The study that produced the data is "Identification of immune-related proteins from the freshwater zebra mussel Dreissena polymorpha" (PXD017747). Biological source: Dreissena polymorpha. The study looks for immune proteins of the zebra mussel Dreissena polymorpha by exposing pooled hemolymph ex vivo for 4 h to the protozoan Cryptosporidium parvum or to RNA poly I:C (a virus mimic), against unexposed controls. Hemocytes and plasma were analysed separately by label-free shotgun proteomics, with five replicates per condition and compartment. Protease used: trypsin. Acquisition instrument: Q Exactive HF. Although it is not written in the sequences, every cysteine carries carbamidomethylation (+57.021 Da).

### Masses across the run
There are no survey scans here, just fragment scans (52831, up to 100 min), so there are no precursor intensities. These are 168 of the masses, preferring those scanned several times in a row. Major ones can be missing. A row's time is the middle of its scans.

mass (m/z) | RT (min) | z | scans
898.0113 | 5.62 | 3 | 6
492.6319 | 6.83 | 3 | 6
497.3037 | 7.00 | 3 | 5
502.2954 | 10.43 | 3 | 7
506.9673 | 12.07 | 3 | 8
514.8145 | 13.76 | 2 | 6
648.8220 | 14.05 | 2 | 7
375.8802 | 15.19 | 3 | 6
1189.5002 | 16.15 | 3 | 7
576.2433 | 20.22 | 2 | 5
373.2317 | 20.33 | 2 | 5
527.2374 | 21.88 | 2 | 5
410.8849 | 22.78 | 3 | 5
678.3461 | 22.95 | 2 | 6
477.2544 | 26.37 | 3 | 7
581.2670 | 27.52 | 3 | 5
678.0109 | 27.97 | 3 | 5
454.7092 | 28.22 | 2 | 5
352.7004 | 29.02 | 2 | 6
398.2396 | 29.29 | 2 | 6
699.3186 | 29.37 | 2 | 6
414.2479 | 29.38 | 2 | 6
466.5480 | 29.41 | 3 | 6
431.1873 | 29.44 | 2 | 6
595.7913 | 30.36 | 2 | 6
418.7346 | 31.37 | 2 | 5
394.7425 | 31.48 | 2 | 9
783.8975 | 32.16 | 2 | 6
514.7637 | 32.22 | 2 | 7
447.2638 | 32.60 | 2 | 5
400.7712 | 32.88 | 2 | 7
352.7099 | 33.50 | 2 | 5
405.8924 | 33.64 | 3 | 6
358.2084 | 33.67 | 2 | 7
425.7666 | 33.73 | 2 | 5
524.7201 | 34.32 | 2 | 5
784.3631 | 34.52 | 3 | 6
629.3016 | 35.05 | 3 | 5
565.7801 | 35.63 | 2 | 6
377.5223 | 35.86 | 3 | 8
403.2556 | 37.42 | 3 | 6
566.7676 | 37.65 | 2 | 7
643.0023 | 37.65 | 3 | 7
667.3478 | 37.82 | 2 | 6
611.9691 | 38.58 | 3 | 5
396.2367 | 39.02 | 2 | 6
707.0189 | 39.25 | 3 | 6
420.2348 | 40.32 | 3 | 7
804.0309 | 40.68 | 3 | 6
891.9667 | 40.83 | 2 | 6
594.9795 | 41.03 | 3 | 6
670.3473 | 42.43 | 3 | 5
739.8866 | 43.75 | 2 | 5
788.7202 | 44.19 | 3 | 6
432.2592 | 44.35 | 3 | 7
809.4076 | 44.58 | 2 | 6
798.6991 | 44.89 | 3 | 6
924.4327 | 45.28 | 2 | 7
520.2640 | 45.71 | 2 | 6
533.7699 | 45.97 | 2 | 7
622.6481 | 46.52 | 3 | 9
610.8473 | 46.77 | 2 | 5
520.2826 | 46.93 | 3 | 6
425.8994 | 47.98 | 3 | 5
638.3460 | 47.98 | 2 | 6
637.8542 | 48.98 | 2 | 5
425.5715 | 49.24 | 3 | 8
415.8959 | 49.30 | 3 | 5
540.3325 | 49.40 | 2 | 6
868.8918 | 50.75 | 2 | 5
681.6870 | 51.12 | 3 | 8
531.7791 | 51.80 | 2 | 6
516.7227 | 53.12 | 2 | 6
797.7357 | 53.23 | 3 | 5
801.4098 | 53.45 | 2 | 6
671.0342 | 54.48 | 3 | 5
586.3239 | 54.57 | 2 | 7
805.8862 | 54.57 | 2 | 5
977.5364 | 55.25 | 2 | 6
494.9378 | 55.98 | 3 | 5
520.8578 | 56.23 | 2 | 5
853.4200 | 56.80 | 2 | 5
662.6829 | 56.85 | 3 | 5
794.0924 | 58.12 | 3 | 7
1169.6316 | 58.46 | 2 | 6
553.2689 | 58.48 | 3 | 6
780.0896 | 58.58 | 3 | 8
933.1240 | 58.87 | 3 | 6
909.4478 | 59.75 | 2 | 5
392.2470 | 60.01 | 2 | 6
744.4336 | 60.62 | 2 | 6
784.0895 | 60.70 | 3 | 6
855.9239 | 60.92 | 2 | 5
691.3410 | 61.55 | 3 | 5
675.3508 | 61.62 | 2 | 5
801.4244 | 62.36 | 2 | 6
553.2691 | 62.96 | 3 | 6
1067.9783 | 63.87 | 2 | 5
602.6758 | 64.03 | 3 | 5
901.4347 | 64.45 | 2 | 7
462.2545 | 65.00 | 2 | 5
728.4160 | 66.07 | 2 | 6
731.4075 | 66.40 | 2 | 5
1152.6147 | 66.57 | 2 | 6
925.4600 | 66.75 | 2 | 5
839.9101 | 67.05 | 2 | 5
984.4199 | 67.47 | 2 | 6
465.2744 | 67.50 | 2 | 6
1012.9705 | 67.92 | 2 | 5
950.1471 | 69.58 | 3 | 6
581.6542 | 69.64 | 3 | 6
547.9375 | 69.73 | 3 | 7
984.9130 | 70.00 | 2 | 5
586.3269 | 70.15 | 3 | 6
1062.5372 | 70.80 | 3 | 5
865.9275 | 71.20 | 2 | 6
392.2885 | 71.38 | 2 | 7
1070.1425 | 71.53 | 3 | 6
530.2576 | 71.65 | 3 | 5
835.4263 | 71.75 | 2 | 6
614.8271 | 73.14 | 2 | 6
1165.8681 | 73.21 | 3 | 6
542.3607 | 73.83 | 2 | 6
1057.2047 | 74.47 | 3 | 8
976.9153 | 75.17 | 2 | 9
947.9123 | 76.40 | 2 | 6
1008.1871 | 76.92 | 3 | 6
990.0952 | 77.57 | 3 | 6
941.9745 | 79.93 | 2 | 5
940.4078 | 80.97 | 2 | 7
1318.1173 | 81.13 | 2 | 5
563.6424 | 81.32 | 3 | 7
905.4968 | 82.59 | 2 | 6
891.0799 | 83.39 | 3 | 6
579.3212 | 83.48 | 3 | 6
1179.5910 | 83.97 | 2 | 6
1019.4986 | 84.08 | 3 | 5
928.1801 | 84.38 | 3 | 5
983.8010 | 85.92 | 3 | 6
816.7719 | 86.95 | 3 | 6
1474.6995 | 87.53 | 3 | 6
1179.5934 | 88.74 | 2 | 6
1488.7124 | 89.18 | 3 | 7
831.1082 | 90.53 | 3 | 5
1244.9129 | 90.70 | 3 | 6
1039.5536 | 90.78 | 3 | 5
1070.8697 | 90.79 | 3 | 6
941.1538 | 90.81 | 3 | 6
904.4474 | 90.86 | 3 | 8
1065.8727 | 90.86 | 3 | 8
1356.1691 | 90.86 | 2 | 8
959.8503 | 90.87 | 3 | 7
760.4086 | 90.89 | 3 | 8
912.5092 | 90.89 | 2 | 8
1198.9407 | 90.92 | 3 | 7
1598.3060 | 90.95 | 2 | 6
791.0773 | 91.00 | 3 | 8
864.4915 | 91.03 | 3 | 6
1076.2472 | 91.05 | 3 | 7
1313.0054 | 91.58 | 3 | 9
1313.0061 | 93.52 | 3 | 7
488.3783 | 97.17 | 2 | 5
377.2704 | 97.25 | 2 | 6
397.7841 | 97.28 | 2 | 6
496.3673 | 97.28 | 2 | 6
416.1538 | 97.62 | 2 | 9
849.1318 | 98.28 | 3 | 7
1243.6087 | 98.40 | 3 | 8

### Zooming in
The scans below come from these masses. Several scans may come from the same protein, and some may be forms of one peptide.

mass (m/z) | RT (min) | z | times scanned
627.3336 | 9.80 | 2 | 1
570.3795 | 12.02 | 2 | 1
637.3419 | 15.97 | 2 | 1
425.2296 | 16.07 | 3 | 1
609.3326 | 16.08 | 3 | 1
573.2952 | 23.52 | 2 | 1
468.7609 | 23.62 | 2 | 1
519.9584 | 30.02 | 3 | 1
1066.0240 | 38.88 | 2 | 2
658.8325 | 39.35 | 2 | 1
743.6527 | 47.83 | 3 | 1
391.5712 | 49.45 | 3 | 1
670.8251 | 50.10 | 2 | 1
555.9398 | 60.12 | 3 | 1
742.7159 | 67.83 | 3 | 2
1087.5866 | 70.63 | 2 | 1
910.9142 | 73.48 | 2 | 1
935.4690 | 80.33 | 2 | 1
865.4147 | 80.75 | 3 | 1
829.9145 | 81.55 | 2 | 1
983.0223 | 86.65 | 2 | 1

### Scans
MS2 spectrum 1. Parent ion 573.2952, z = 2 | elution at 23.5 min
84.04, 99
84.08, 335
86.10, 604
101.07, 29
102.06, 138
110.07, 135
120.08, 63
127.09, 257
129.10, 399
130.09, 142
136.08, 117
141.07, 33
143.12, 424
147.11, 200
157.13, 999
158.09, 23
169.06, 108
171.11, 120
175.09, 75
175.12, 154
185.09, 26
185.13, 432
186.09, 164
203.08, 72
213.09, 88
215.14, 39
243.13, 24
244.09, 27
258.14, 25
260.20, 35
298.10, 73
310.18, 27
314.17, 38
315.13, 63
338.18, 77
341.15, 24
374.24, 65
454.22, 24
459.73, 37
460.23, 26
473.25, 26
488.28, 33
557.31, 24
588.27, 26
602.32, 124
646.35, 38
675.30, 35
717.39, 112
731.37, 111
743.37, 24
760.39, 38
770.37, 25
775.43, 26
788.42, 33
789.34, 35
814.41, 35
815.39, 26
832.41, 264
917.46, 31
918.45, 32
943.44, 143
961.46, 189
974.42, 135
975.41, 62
Ion assignments: a2 at 157.13 | imm. L/I at 86.10 | b2 at 185.13 | y1-H2O at 129.10 | imm. K-NH3 at 84.08 | y7 at 832.41 | y1 at 147.11 | y8 at 961.46 | y8-H2O at 943.44 | y1-NH3 at 130.09 | imm. E at 102.06 | y5 at 602.32 | y6 at 731.37 | imm. E-H2O at 84.04 | y3 at 374.24 | internal LE-CO at 215.14 | b3 at 314.17 | y2 at 260.20 | y7-H2O at 814.41 | y4 at 488.28 | internal EN at 244.09 | y7-NH3 at 815.39 | internal LE at 243.13
Best match: ALETENNNLK
Assignment confidence: confident, 99%

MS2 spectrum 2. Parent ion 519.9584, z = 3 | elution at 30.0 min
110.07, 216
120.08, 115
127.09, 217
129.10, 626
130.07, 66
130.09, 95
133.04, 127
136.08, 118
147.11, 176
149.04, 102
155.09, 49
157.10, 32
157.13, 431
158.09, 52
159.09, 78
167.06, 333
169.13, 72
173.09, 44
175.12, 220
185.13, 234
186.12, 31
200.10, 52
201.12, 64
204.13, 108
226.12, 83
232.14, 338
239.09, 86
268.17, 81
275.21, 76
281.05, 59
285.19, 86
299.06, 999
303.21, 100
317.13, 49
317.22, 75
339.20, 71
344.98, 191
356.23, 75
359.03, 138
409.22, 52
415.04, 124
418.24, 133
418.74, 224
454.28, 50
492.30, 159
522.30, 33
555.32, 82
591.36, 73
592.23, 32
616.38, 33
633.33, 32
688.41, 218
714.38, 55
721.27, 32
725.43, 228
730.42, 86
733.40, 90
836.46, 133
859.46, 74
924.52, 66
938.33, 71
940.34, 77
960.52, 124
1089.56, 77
Ion assignments: a1 at 129.10 | y1 at 147.11 | y8 at 960.52 | y1-NH3 at 130.09 | b2 at 285.19 | y6 at 730.42 | b2-NH3 at 268.17 | y9 at 1089.56 | y2 at 275.21 | b3 at 356.23 | y7 at 859.46 | b3-NH3 at 339.20 | y5 at 616.38 | b11-H2O 2+ at 633.33 | b1 at 157.10
Best match: [Carbamyl]-LKALETENNNLKK
Assignment confidence: tentative, 55%
Alternatives: LK[Carbamyl]ALETENNNLKK (doubtful, 30%)

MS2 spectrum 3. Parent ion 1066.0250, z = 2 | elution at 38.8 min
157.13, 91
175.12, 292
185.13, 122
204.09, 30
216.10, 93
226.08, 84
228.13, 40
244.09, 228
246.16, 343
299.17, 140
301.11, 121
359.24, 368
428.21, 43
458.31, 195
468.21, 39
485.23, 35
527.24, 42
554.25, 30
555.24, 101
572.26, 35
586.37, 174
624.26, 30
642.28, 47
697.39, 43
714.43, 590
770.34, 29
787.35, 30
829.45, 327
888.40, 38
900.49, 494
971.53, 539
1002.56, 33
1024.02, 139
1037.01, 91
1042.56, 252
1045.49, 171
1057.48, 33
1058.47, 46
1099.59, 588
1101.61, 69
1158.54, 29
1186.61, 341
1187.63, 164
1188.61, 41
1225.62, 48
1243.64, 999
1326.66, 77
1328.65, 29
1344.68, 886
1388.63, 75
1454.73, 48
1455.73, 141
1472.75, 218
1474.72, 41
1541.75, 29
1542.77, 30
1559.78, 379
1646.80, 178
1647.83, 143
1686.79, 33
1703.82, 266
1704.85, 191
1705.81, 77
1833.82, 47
Ion assignments: y13 at 1243.64 | y14 at 1344.68 | y6 at 714.43 | y11 at 1099.59 | y9 at 971.53 | y8 at 900.49 | y16 at 1559.78 | y3 at 359.24 | y2 at 246.16 | y12 at 1186.61 | y7 at 829.45 | y1 at 175.12 | y18 at 1703.82 | y10 at 1042.56 | internal NE at 244.09 | y15 at 1472.75 | y4 at 458.31 | y17 at 1646.80 | y5 at 586.37 | y15-NH3 at 1455.73 | b3 at 299.17 | b2 at 185.13 | internal NEG at 301.11 | b6-NH3 at 555.24 | internal SQ at 216.10 | a2 at 157.13 | internal NE-H2O at 226.08 | y13-H2O at 1225.62 | y15-H2O at 1454.73 | b4 at 428.21 | y6-NH3 at 697.39 | internal LN at 228.13 | b5-NH3 at 468.21 | b9 at 888.40 | b5 at 485.23 | y18-NH3 at 1686.79 | b8 at 787.35 | y16-H2O at 1541.75 | b8-NH3 at 770.34
Best match: ALNEGSSQTGSGAAADQQVLAR
Assignment confidence: confident, 99%

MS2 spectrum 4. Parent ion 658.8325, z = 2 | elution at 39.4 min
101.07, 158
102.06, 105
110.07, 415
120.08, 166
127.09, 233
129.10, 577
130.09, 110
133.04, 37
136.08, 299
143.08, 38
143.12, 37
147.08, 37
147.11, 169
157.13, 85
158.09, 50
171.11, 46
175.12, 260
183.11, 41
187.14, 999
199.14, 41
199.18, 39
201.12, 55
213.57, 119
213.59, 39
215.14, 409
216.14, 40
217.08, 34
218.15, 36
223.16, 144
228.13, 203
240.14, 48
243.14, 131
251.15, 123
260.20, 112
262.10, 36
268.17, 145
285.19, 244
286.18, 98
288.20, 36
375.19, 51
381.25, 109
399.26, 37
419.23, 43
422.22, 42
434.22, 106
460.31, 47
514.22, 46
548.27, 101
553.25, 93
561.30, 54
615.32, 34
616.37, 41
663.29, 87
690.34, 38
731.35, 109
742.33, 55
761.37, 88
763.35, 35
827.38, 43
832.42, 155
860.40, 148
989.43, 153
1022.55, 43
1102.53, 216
Ion assignments: a2 at 187.14 | y1-H2O at 129.10 | b2 at 215.14 | y10 at 1102.53 | y1 at 147.11 | y9 at 989.43 | y8 at 860.40 | y1-NH3 at 130.09 | y7 at 731.35 | y4 at 434.22 | imm. E at 102.06
Best match: TILEEAPESAEK
Assignment confidence: confident, 98%

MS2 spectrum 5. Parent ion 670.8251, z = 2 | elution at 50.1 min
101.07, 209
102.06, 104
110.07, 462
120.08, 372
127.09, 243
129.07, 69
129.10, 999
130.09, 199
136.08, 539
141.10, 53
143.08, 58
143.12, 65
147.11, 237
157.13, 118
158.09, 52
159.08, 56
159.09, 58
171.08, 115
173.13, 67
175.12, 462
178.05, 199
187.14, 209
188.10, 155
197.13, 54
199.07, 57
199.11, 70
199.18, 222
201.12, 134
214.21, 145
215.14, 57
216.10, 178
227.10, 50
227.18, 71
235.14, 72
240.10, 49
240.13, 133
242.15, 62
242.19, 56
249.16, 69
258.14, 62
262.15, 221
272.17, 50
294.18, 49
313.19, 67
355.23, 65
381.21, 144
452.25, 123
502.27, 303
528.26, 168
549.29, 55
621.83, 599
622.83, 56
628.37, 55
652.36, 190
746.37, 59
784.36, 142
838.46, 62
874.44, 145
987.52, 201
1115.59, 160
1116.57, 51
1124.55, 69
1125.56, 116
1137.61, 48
Ion assignments: y1-H2O at 129.10 | imm. F at 120.08 | y1 at 147.11 | y1-NH3 at 130.09 | y6 at 652.36 | b2 at 216.10 | a2 at 188.10 | y3 at 381.21 | y4 at 452.25 | y11 isotope at 1125.56 | y11 at 1124.55 | y8 at 838.46 | b2-NH3 at 199.07 | y2 at 294.18
Best match: NTGDNSVSLASFK with an M+1 precursor
Assignment confidence: leaning, 75%
Alternatives: NTGDN[Deamidated]SVSLASFK (doubtful, 10%); N[Deamidated]TGDNSVSLASFK (doubtful, 5%)

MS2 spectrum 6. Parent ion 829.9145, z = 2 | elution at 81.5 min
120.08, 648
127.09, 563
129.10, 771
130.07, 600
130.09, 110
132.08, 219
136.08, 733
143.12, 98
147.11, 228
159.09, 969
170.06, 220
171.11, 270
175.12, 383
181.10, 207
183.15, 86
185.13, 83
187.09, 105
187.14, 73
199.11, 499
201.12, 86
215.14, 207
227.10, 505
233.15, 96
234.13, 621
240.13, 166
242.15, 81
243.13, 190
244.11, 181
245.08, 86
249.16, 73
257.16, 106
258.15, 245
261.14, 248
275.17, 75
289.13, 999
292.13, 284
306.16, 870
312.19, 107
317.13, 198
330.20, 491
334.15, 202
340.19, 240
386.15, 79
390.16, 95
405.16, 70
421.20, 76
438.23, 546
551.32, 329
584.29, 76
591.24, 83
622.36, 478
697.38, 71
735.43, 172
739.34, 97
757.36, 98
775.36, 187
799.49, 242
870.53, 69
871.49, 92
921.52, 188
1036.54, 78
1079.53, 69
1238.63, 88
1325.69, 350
Ion assignments: imm. W at 159.09 | a2 at 306.16 | y1-H2O at 129.10 | imm. Y at 136.08 | imm. F at 120.08 | y3 at 438.23 | y5 at 622.36 | y11 at 1325.69 | y4 at 551.32 | y2-NH3 at 258.15 | y1 at 147.11 | b2 at 334.15 | y7 at 921.52 | y6 at 735.43 | y1-NH3 at 130.09 | y2-H2O at 257.16 | y10 at 1238.63 | y8 at 1036.54 | y2 at 275.17 | internal STTD at 405.16
Best match: WFSTTDWIAIYQK
Assignment confidence: confident, 99%

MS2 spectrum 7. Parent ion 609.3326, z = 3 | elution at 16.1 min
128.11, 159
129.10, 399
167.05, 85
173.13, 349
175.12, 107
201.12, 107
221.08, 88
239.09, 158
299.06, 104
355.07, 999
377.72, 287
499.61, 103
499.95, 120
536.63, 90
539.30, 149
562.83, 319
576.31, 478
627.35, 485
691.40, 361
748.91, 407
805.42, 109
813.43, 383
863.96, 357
Ion assignments: y10 2+ at 627.35 | y14 3+ at 576.31 | y12 2+ at 748.91 | y13 2+ at 813.43 | y11 2+ at 691.40 | y14 2+ at 863.96 | a2 at 173.13 | y9 2+ at 562.83 | y6 2+ at 377.72 | y12 3+ isotope at 499.95 | b2 at 201.12 | y1 at 175.12 | y12 3+ at 499.61
Best match: VTEDKELKEQPTRPR
Assignment confidence: confident, 99%

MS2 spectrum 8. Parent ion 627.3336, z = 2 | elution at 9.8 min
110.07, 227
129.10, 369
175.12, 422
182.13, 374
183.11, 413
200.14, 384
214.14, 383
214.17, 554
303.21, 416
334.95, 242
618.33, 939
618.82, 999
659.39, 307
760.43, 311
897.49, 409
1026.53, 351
Ion assignments: p-NH3 2+ at 618.82 | p-H2O 2+ at 618.33 | y1 at 175.12 | y2 at 303.21 | y7 at 897.49 | a2 at 200.14 | y8 at 1026.53 | y6 at 760.43 | y5 at 659.39 | imm. H at 110.07
Best match: QVEHTLNEKR
Assignment confidence: confident, 98%

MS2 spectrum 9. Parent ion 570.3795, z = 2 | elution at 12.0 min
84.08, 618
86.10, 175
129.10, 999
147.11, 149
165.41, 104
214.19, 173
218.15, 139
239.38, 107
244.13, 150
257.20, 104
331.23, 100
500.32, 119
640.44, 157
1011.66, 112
Ion assignments: y1-H2O at 129.10 | imm. K-NH3 at 84.08 | imm. L/I at 86.10 | y6 at 640.44 | b2 at 244.13 | y1 at 147.11 | y2 at 218.15 | b4 at 500.32 | y9 at 1011.66 | y3 at 331.23
Best match: KDKKPVLIAK
Assignment confidence: confident, 99%

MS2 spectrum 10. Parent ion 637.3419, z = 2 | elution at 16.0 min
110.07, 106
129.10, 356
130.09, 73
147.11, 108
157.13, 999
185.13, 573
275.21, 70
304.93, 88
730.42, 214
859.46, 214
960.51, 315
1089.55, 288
Against scan 1, this peptide measures about 128.09 Da heavier. Shared peaks include scan 1's b2 and y1. Moved by the same mass: that scan's y5 to 730.42 (y6 here), y6 to 859.46 (y7 here), y7 to 960.51 (y8 here), y8 to 1089.55 (y9 here).
Ion assignments: a2 at 157.13 | b2 at 185.13 | y1-H2O at 129.10 | y8 at 960.51 | y9 at 1089.55 | y6 at 730.42 | y7 at 859.46 | y1 at 147.11 | y1-NH3 at 130.09 | y2 at 275.21
Best match: ALETENNNLKK
Assignment confidence: confident, 99%

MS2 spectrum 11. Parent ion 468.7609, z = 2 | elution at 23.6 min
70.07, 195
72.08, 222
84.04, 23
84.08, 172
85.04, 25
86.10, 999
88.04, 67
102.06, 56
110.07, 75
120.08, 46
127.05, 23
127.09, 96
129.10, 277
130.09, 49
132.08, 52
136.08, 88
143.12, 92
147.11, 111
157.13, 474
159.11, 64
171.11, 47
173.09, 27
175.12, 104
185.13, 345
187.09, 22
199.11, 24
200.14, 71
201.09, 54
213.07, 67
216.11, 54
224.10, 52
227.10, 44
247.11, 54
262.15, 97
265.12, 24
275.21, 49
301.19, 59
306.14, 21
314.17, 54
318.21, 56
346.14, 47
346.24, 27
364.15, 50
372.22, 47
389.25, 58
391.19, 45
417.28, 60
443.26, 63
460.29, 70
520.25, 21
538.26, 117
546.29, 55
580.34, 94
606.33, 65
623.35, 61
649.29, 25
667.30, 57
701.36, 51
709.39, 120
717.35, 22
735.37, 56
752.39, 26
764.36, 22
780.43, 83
Ion assignments: imm. L/I at 86.10 | a2 at 157.13 | b2 at 185.13 | y1-H2O at 129.10 | imm. K-NH3 at 84.08 | y1 at 147.11 | imm. Y at 136.08 | y4 at 460.29 | y5-NH3 at 606.33 | y4-NH3 at 443.26 | y5 at 623.35 | y2-NH3 at 301.19 | y3 at 389.25 | y6-NH3 at 735.37 | imm. E at 102.06 | y2 at 318.21 | b3 at 314.17 | internal AE at 201.09 | internal AEY at 364.15 | y1-NH3 at 130.09 | internal AEY-H2O at 346.14 | y3-NH3 at 372.22 | internal AE-CO at 173.09 | y6 at 752.39 | imm. E-H2O at 84.04 | internal YAA at 306.14
Best match: LAEYAAK[Carbamyl]K
Assignment confidence: fairly confident, 90%

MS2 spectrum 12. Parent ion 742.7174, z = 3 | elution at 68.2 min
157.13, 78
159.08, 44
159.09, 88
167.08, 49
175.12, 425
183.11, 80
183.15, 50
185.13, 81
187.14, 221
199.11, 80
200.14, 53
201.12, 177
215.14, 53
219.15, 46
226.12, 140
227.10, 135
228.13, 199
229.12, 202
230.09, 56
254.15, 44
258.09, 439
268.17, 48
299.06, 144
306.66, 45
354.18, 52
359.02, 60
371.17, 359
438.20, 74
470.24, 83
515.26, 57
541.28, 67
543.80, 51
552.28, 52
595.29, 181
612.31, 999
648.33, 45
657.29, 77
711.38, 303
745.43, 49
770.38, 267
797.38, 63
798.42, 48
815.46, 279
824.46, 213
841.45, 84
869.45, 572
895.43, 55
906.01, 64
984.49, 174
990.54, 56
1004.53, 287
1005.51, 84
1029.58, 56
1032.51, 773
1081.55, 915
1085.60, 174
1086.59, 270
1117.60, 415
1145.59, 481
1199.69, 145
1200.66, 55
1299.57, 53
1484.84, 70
Ion assignments: y5 at 612.31 | y9 at 1081.55 | b9 at 1032.51 | b8 at 869.45 | b10 at 1145.59 | internal PC at 258.09 | y1 at 175.12 | a10 at 1117.60 | internal IPC at 371.17 | y6 at 711.38 | b7 at 770.38 | y7 at 824.46 | y5-NH3 at 595.29 | y8 at 984.49 | internal PQ at 226.12 | a8 at 841.45 | internal PCIV at 470.24 | b6 at 657.29 | internal PPQD at 438.20 | y9 2+ at 541.28 | y4 at 515.26 | internal PC-CO at 230.09 | y5 2+ at 306.66
Best match: NGAREEIVYIPCIVPPQDR
Assignment confidence: confident, 99%

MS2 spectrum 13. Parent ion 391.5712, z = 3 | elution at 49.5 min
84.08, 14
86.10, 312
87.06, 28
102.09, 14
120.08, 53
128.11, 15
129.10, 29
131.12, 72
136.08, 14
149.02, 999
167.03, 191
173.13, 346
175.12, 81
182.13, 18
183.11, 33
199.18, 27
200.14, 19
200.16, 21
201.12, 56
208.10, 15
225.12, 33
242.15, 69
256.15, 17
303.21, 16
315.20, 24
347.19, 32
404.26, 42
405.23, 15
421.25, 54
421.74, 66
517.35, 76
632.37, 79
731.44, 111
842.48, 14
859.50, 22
Ion assignments: a2 at 173.13 | imm. L/I at 86.10 | y6 at 731.44 | y1 at 175.12 | y5 at 632.37 | y4 at 517.35 | internal LQ at 242.15 | y7-NH3 2+ at 421.74 | b2 at 201.12 | y7-H2O 2+ at 421.25 | y3 at 404.26 | b2-H2O at 183.11 | y7 at 859.50 | y2 at 303.21 | y7-NH3 at 842.48 | imm. K-NH3 at 84.08
Best match: SLLQVDLTKR
Assignment confidence: confident, 99%

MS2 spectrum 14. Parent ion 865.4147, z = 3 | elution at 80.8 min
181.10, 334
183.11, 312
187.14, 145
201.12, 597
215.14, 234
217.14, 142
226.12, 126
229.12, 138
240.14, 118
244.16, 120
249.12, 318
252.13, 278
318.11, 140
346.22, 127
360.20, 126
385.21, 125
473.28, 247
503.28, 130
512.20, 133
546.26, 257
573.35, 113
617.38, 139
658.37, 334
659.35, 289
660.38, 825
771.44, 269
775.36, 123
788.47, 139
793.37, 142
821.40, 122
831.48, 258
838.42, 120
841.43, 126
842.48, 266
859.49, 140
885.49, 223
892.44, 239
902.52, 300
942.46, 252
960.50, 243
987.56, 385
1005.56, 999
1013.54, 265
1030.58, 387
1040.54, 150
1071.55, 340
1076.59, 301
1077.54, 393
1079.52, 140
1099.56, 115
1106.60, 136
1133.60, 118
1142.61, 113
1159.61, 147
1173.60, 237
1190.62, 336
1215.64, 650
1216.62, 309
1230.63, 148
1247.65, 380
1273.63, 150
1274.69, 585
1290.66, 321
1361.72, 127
Ion assignments: -
Best match: no confident match

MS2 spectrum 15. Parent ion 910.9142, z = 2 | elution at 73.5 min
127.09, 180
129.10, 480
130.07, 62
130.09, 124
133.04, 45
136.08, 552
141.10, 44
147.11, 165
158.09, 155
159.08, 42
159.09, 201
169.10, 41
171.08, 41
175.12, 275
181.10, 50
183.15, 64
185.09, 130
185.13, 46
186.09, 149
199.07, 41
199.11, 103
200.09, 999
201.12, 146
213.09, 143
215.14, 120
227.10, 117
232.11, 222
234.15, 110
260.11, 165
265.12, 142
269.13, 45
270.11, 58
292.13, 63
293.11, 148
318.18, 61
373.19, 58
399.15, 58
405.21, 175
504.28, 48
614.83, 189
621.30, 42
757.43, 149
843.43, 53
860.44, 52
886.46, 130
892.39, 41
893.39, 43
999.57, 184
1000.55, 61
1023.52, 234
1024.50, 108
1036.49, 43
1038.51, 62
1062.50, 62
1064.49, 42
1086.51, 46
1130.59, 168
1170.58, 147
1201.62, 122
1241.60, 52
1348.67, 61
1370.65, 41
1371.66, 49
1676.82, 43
Ion assignments: imm. Y at 136.08 | y1-H2O at 129.10 | y9 at 1023.52 | y4 at 405.21 | y1 at 147.11 | b2 at 293.11 | y10 at 1170.58 | a2 at 265.12 | y1-NH3 at 130.09 | y3 at 318.18 | y8-NH3 at 843.43 | y8 at 860.44 | y11 at 1241.60 | y12 isotope at 1371.66 | y5 at 504.28 | y11 2+ at 621.30 | y12 at 1370.65
Best match: YESAEAFYQEVVSGNK
Assignment confidence: fairly confident, 90%

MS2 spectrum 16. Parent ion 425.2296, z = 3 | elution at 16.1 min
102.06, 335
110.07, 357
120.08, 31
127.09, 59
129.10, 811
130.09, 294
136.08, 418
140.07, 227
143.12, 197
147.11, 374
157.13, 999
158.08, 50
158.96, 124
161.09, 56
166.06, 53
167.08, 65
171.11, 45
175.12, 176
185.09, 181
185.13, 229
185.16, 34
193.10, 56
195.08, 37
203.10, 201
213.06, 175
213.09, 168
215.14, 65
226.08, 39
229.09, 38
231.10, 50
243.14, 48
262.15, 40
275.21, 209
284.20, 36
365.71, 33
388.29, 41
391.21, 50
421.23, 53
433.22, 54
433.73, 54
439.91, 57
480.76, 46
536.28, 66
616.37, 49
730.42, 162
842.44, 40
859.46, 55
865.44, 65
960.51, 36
The same neutral mass as scan 10, in a different charge state and at about the same time. Shared peaks include scan 10's b2, y1, y2, y6, y7 and y8.
Ion assignments: a2 at 157.13 | y1-H2O at 129.10 | y1 at 147.11 | imm. E at 102.06 | y1-NH3 at 130.09 | b2 at 185.13 | y2 at 275.21 | y6 at 730.42 | y9-H2O 2+ at 536.28 | y7 at 859.46 | y7-H2O 2+ at 421.23 | y5 at 616.37 | y8 2+ at 480.76 | y3 at 388.29 | y7-NH3 at 842.44 | y8 at 960.51 | y6 2+ at 365.71
Best match: ALETENNNLKK
Assignment confidence: confident, 99%

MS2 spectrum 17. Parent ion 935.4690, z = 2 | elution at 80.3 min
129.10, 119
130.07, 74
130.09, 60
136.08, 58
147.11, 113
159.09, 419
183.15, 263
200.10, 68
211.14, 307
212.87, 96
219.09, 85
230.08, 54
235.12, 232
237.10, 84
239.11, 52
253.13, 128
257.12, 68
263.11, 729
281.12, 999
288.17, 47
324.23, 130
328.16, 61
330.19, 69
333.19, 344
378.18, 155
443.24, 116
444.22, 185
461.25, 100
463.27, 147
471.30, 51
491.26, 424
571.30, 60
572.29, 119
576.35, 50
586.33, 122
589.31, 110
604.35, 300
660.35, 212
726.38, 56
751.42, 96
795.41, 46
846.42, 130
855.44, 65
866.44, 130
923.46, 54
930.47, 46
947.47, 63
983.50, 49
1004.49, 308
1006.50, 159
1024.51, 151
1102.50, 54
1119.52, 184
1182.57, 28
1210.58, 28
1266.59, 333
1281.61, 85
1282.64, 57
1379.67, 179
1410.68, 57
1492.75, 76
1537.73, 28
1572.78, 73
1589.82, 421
Ion assignments: b2 at 281.12 | b2-H2O at 263.11 | b4 at 491.26 | y13 at 1589.82 | imm. W at 159.09 | y2 at 333.19 | y10 at 1266.59 | y8 at 1004.49 | internal PL at 211.14 | b5 at 604.35 | internal PL-CO at 183.15 | internal HP at 235.12 | y5 at 660.35 | y3-NH3 at 444.22 | y9 at 1119.52 | y11 at 1379.67 | b9-H2O at 1006.50 | b3 at 378.18 | b9 at 1024.51 | a4 at 463.27 | internal PLL at 324.23 | b7 at 866.44 | y6 at 846.42 | a2 at 253.13 | b5-H2O at 586.33 | y1-H2O at 129.10 | y4-NH3 at 572.29 | y1 at 147.11 | y4 at 589.31 | y3 at 461.25 | b6 at 751.42 | b11 at 1281.61 | y12 at 1492.75 | y13-NH3 at 1572.78 | internal QQ at 257.12 | internal AQ at 200.10 | y14-NH3 2+ at 855.44 | y7 at 947.47 | internal AQQ at 328.16 | y4-H2O at 571.30 | y1-NH3 at 130.09 | b8 at 923.46 | y9-NH3 at 1102.50 | internal PLLF at 471.30 | a5 at 576.35 | y13 2+ at 795.41 | b10 at 1210.58 | b13 at 1537.73
Best match: [Acetyl]-THPLLFDGTWAQQWK
Assignment confidence: confident, 99%

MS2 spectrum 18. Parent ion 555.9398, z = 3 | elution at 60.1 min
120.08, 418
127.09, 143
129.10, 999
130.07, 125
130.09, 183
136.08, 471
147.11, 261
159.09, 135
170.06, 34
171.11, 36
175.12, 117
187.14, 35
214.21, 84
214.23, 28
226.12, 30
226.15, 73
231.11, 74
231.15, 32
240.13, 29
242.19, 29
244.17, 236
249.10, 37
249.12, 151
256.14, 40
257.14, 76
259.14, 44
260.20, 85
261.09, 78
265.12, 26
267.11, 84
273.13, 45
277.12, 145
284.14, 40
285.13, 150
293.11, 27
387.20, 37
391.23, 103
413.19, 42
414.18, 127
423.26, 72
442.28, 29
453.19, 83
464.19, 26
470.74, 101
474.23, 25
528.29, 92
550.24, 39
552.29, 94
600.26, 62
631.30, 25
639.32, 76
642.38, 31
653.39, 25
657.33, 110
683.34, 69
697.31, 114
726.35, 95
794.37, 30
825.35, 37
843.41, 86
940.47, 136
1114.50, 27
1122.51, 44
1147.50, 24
Ion assignments: y1-H2O at 129.10 | imm. F at 120.08 | y1 at 147.11 | y2 at 244.17 | y1-NH3 at 130.09 | y7 at 940.47 | imm. W at 159.09 | internal EHF at 414.18 | internal PWEHF at 697.31 | y5 at 657.33 | y3 at 391.23 | y7 2+ at 470.74 | b6 at 726.35 | y4 at 528.29 | y6 at 843.41 | internal WEH at 453.19 | y2-H2O at 226.15 | internal WEHF at 600.26 | b2-NH3 at 259.14 | internal PWEH at 550.24 | b3-H2O at 387.20 | y10 2+ at 631.30
Best match: KFEFSSPWEHFPK
Assignment confidence: confident, 99%

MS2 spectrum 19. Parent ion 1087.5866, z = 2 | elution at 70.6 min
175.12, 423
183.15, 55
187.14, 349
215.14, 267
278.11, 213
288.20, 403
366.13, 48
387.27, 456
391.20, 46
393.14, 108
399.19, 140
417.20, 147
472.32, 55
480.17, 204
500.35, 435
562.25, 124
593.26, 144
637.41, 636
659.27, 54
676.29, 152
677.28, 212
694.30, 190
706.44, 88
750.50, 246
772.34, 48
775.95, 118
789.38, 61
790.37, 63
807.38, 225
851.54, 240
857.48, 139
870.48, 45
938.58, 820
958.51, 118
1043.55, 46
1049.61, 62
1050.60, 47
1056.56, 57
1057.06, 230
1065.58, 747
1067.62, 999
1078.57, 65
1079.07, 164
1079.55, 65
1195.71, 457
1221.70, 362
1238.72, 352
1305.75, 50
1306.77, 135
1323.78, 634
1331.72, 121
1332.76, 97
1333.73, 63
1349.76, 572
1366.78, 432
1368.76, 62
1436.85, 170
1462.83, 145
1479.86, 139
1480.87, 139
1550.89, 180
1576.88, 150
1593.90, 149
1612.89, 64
Ion assignments: -
Best match: no peptide assigned

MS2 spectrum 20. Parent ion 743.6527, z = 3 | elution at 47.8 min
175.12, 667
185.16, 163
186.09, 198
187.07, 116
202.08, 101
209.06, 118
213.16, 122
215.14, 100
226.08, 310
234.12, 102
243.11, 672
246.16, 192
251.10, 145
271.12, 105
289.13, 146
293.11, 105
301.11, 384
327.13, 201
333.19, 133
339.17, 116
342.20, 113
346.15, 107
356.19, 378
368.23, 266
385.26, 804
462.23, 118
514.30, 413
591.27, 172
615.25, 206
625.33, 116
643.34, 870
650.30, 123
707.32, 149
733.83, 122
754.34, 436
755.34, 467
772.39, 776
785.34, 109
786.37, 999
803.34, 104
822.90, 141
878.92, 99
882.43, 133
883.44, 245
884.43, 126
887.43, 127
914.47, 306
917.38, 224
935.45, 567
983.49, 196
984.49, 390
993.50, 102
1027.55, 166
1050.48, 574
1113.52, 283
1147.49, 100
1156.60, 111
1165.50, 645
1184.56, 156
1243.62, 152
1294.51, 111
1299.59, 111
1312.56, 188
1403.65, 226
Ion assignments: y5 at 643.34 | y3 at 385.26 | y6 at 772.39 | y1 at 175.12 | y9 at 1165.50 | y8 at 1050.48 | y7 at 935.45 | y4 at 514.30 | y3-NH3 at 368.23 | b9 at 917.38 | b6 at 615.25 | internal GPGD at 327.13 | y10 at 1312.56 | b2 at 289.13 | y5-H2O at 625.33 | b12 at 1294.51 | b3 at 346.15 | b2-H2O at 271.12 | internal YE at 293.11 | b8 at 803.34 | internal SN at 202.08 | y9-H2O at 1147.49
Best match: CKGPGDTSNFDDYEEEPLR
Assignment confidence: confident, 99%

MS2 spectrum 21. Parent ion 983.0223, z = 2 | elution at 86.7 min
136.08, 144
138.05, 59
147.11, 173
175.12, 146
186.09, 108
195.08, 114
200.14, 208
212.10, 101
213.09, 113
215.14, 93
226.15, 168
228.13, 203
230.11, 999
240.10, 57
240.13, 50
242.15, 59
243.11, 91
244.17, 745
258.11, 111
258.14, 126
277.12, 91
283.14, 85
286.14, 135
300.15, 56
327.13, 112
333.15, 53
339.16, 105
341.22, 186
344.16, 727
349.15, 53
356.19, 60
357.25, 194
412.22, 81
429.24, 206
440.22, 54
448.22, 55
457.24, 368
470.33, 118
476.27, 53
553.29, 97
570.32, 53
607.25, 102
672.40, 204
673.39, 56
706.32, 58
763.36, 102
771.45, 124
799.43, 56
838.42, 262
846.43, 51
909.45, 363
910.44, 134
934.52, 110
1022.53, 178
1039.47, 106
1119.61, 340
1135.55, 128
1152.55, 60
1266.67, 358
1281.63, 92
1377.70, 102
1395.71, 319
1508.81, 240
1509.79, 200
Ion assignments: b2 at 230.11 | y2 at 244.17 | b3 at 344.16 | b4 at 457.24 | y11 at 1266.67 | y10 at 1119.61 | y12 at 1395.71 | y13 at 1508.81 | internal NL-CO at 200.14 | a4 at 429.24 | y6 at 672.40 | internal NL at 228.13 | y3 at 357.25 | internal NLL at 341.22 | y1 at 147.11 | y2-H2O at 226.15 | imm. Y at 136.08 | y7 at 771.45 | y4 at 470.33 | b2-NH3 at 213.09 | b3-NH3 at 327.13 | y8 at 934.52 | internal GQ at 186.09 | y12-H2O at 1377.70 | b2-H2O at 212.10 | internal QN at 243.11 | internal EF at 277.12 | internal QNL at 356.19 | internal GQYV at 448.22 | b4-NH3 at 440.22 | b5 at 570.32 | internal FGQ at 333.15 | internal GQY at 349.15 | b7 at 846.43
Best match: TQNLLEFGQYVSDILPK
Assignment confidence: confident, 99%

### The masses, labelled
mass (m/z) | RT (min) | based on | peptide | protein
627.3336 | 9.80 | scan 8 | QVEHTLNEKR | cAMP-dependent protein kinase (A0A9D4R011)
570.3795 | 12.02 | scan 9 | KDKKPVLIAK | Translation elongation factor EF1B beta/delta subunit guanine nucleotide exchange domain-containing protein (A0A9D4GVE3)
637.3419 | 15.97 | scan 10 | ALETENNNLKK | Translation elongation factor EF1B beta/delta subunit guanine nucleotide exchange domain-containing protein (A0A9D4GVE3)
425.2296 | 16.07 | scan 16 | ALETENNNLKK | Translation elongation factor EF1B beta/delta subunit guanine nucleotide exchange domain-containing protein (A0A9D4GVE3)
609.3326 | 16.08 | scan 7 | VTEDKELKEQPTRPR | Methanethiol oxidase (A0A9D4GA85)
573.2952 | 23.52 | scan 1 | ALETENNNLK | Translation elongation factor EF1B beta/delta subunit guanine nucleotide exchange domain-containing protein (A0A9D4GVE3)
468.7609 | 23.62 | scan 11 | LAEYAAK[Carbamyl]K | Translation elongation factor EF1B beta/delta subunit guanine nucleotide exchange domain-containing protein (A0A9D4GVE3)
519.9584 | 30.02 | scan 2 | [Carbamyl]-LKALETENNNLKK (site uncertain) | Translation elongation factor EF1B beta/delta subunit guanine nucleotide exchange domain-containing protein (A0A9D4GVE3)
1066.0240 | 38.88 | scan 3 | ALNEGSSQTGSGAAADQQVLAR | Translation elongation factor EF1B beta/delta subunit guanine nucleotide exchange domain-containing protein (A0A9D4GVE3)
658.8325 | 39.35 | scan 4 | TILEEAPESAEK | SH3 domain-containing protein (A0A9D4JES6)
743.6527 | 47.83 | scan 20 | CKGPGDTSNFDDYEEEPLR | cAMP-dependent protein kinase (A0A9D4R011)
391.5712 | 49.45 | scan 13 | SLLQVDLTKR | cAMP-dependent protein kinase (A0A9D4R011)
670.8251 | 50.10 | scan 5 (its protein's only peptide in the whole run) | NTGDNSVSLASFK with an M+1 precursor (uncertain) | Uncharacterized protein (A0A9D4H875) (rests on one peptide)
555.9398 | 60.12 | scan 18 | KFEFSSPWEHFPK | NADH dehydrogenase [ubiquinone] iron-sulfur protein 3, mitochondrial (A0A9D4EEQ9)
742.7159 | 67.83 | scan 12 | NGAREEIVYIPCIVPPQDR | Methanethiol oxidase (A0A9D4GA85)
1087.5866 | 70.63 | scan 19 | unknown | -
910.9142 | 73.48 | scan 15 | YESAEAFYQEVVSGNK | Translation elongation factor EF1B beta/delta subunit guanine nucleotide exchange domain-containing protein (A0A9D4GVE3)
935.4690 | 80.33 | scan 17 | [Acetyl]-THPLLFDGTWAQQWK | Translation elongation factor EF1B beta/delta subunit guanine nucleotide exchange domain-containing protein (A0A9D4GVE3)
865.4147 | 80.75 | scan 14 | unknown | -
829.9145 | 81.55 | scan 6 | WFSTTDWIAIYQK | cAMP-dependent protein kinase (A0A9D4R011)
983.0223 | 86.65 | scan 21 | TQNLLEFGQYVSDILPK | NADH dehydrogenase [ubiquinone] iron-sulfur protein 3, mitochondrial (A0A9D4EEQ9)

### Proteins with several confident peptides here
- Scans 1, 2, 3, 9, 10, 11, 15, 16 and 17: 8 peptides of Translation elongation factor EF1B beta/delta subunit guanine nucleotide exchange domain-containing protein (DPMN_124029, A0A9D4GVE3). These scans cover residues 2-32, 64-98 and 166-182 of its 268 residues.
- Scans 6, 8, 13 and 20: 4 peptides of cAMP-dependent protein kinase (DPMN_091467, A0A9D4R011). These scans cover residues 87-96, 274-283, 299-311 and 321-339 of its 353 residues.
- Scans 7 and 12: 2 peptides of Methanethiol oxidase (DPMN_140321, A0A9D4GA85). These scans cover residues 18-36 and 362-376 of its 482 residues.
- Scans 18 and 21: 2 peptides of NADH dehydrogenase [ubiquinone] iron-sulfur protein 3, mitochondrial (DPMN_178284, A0A9D4EEQ9). These scans cover residues 57-73 and 234-246 of its 268 residues.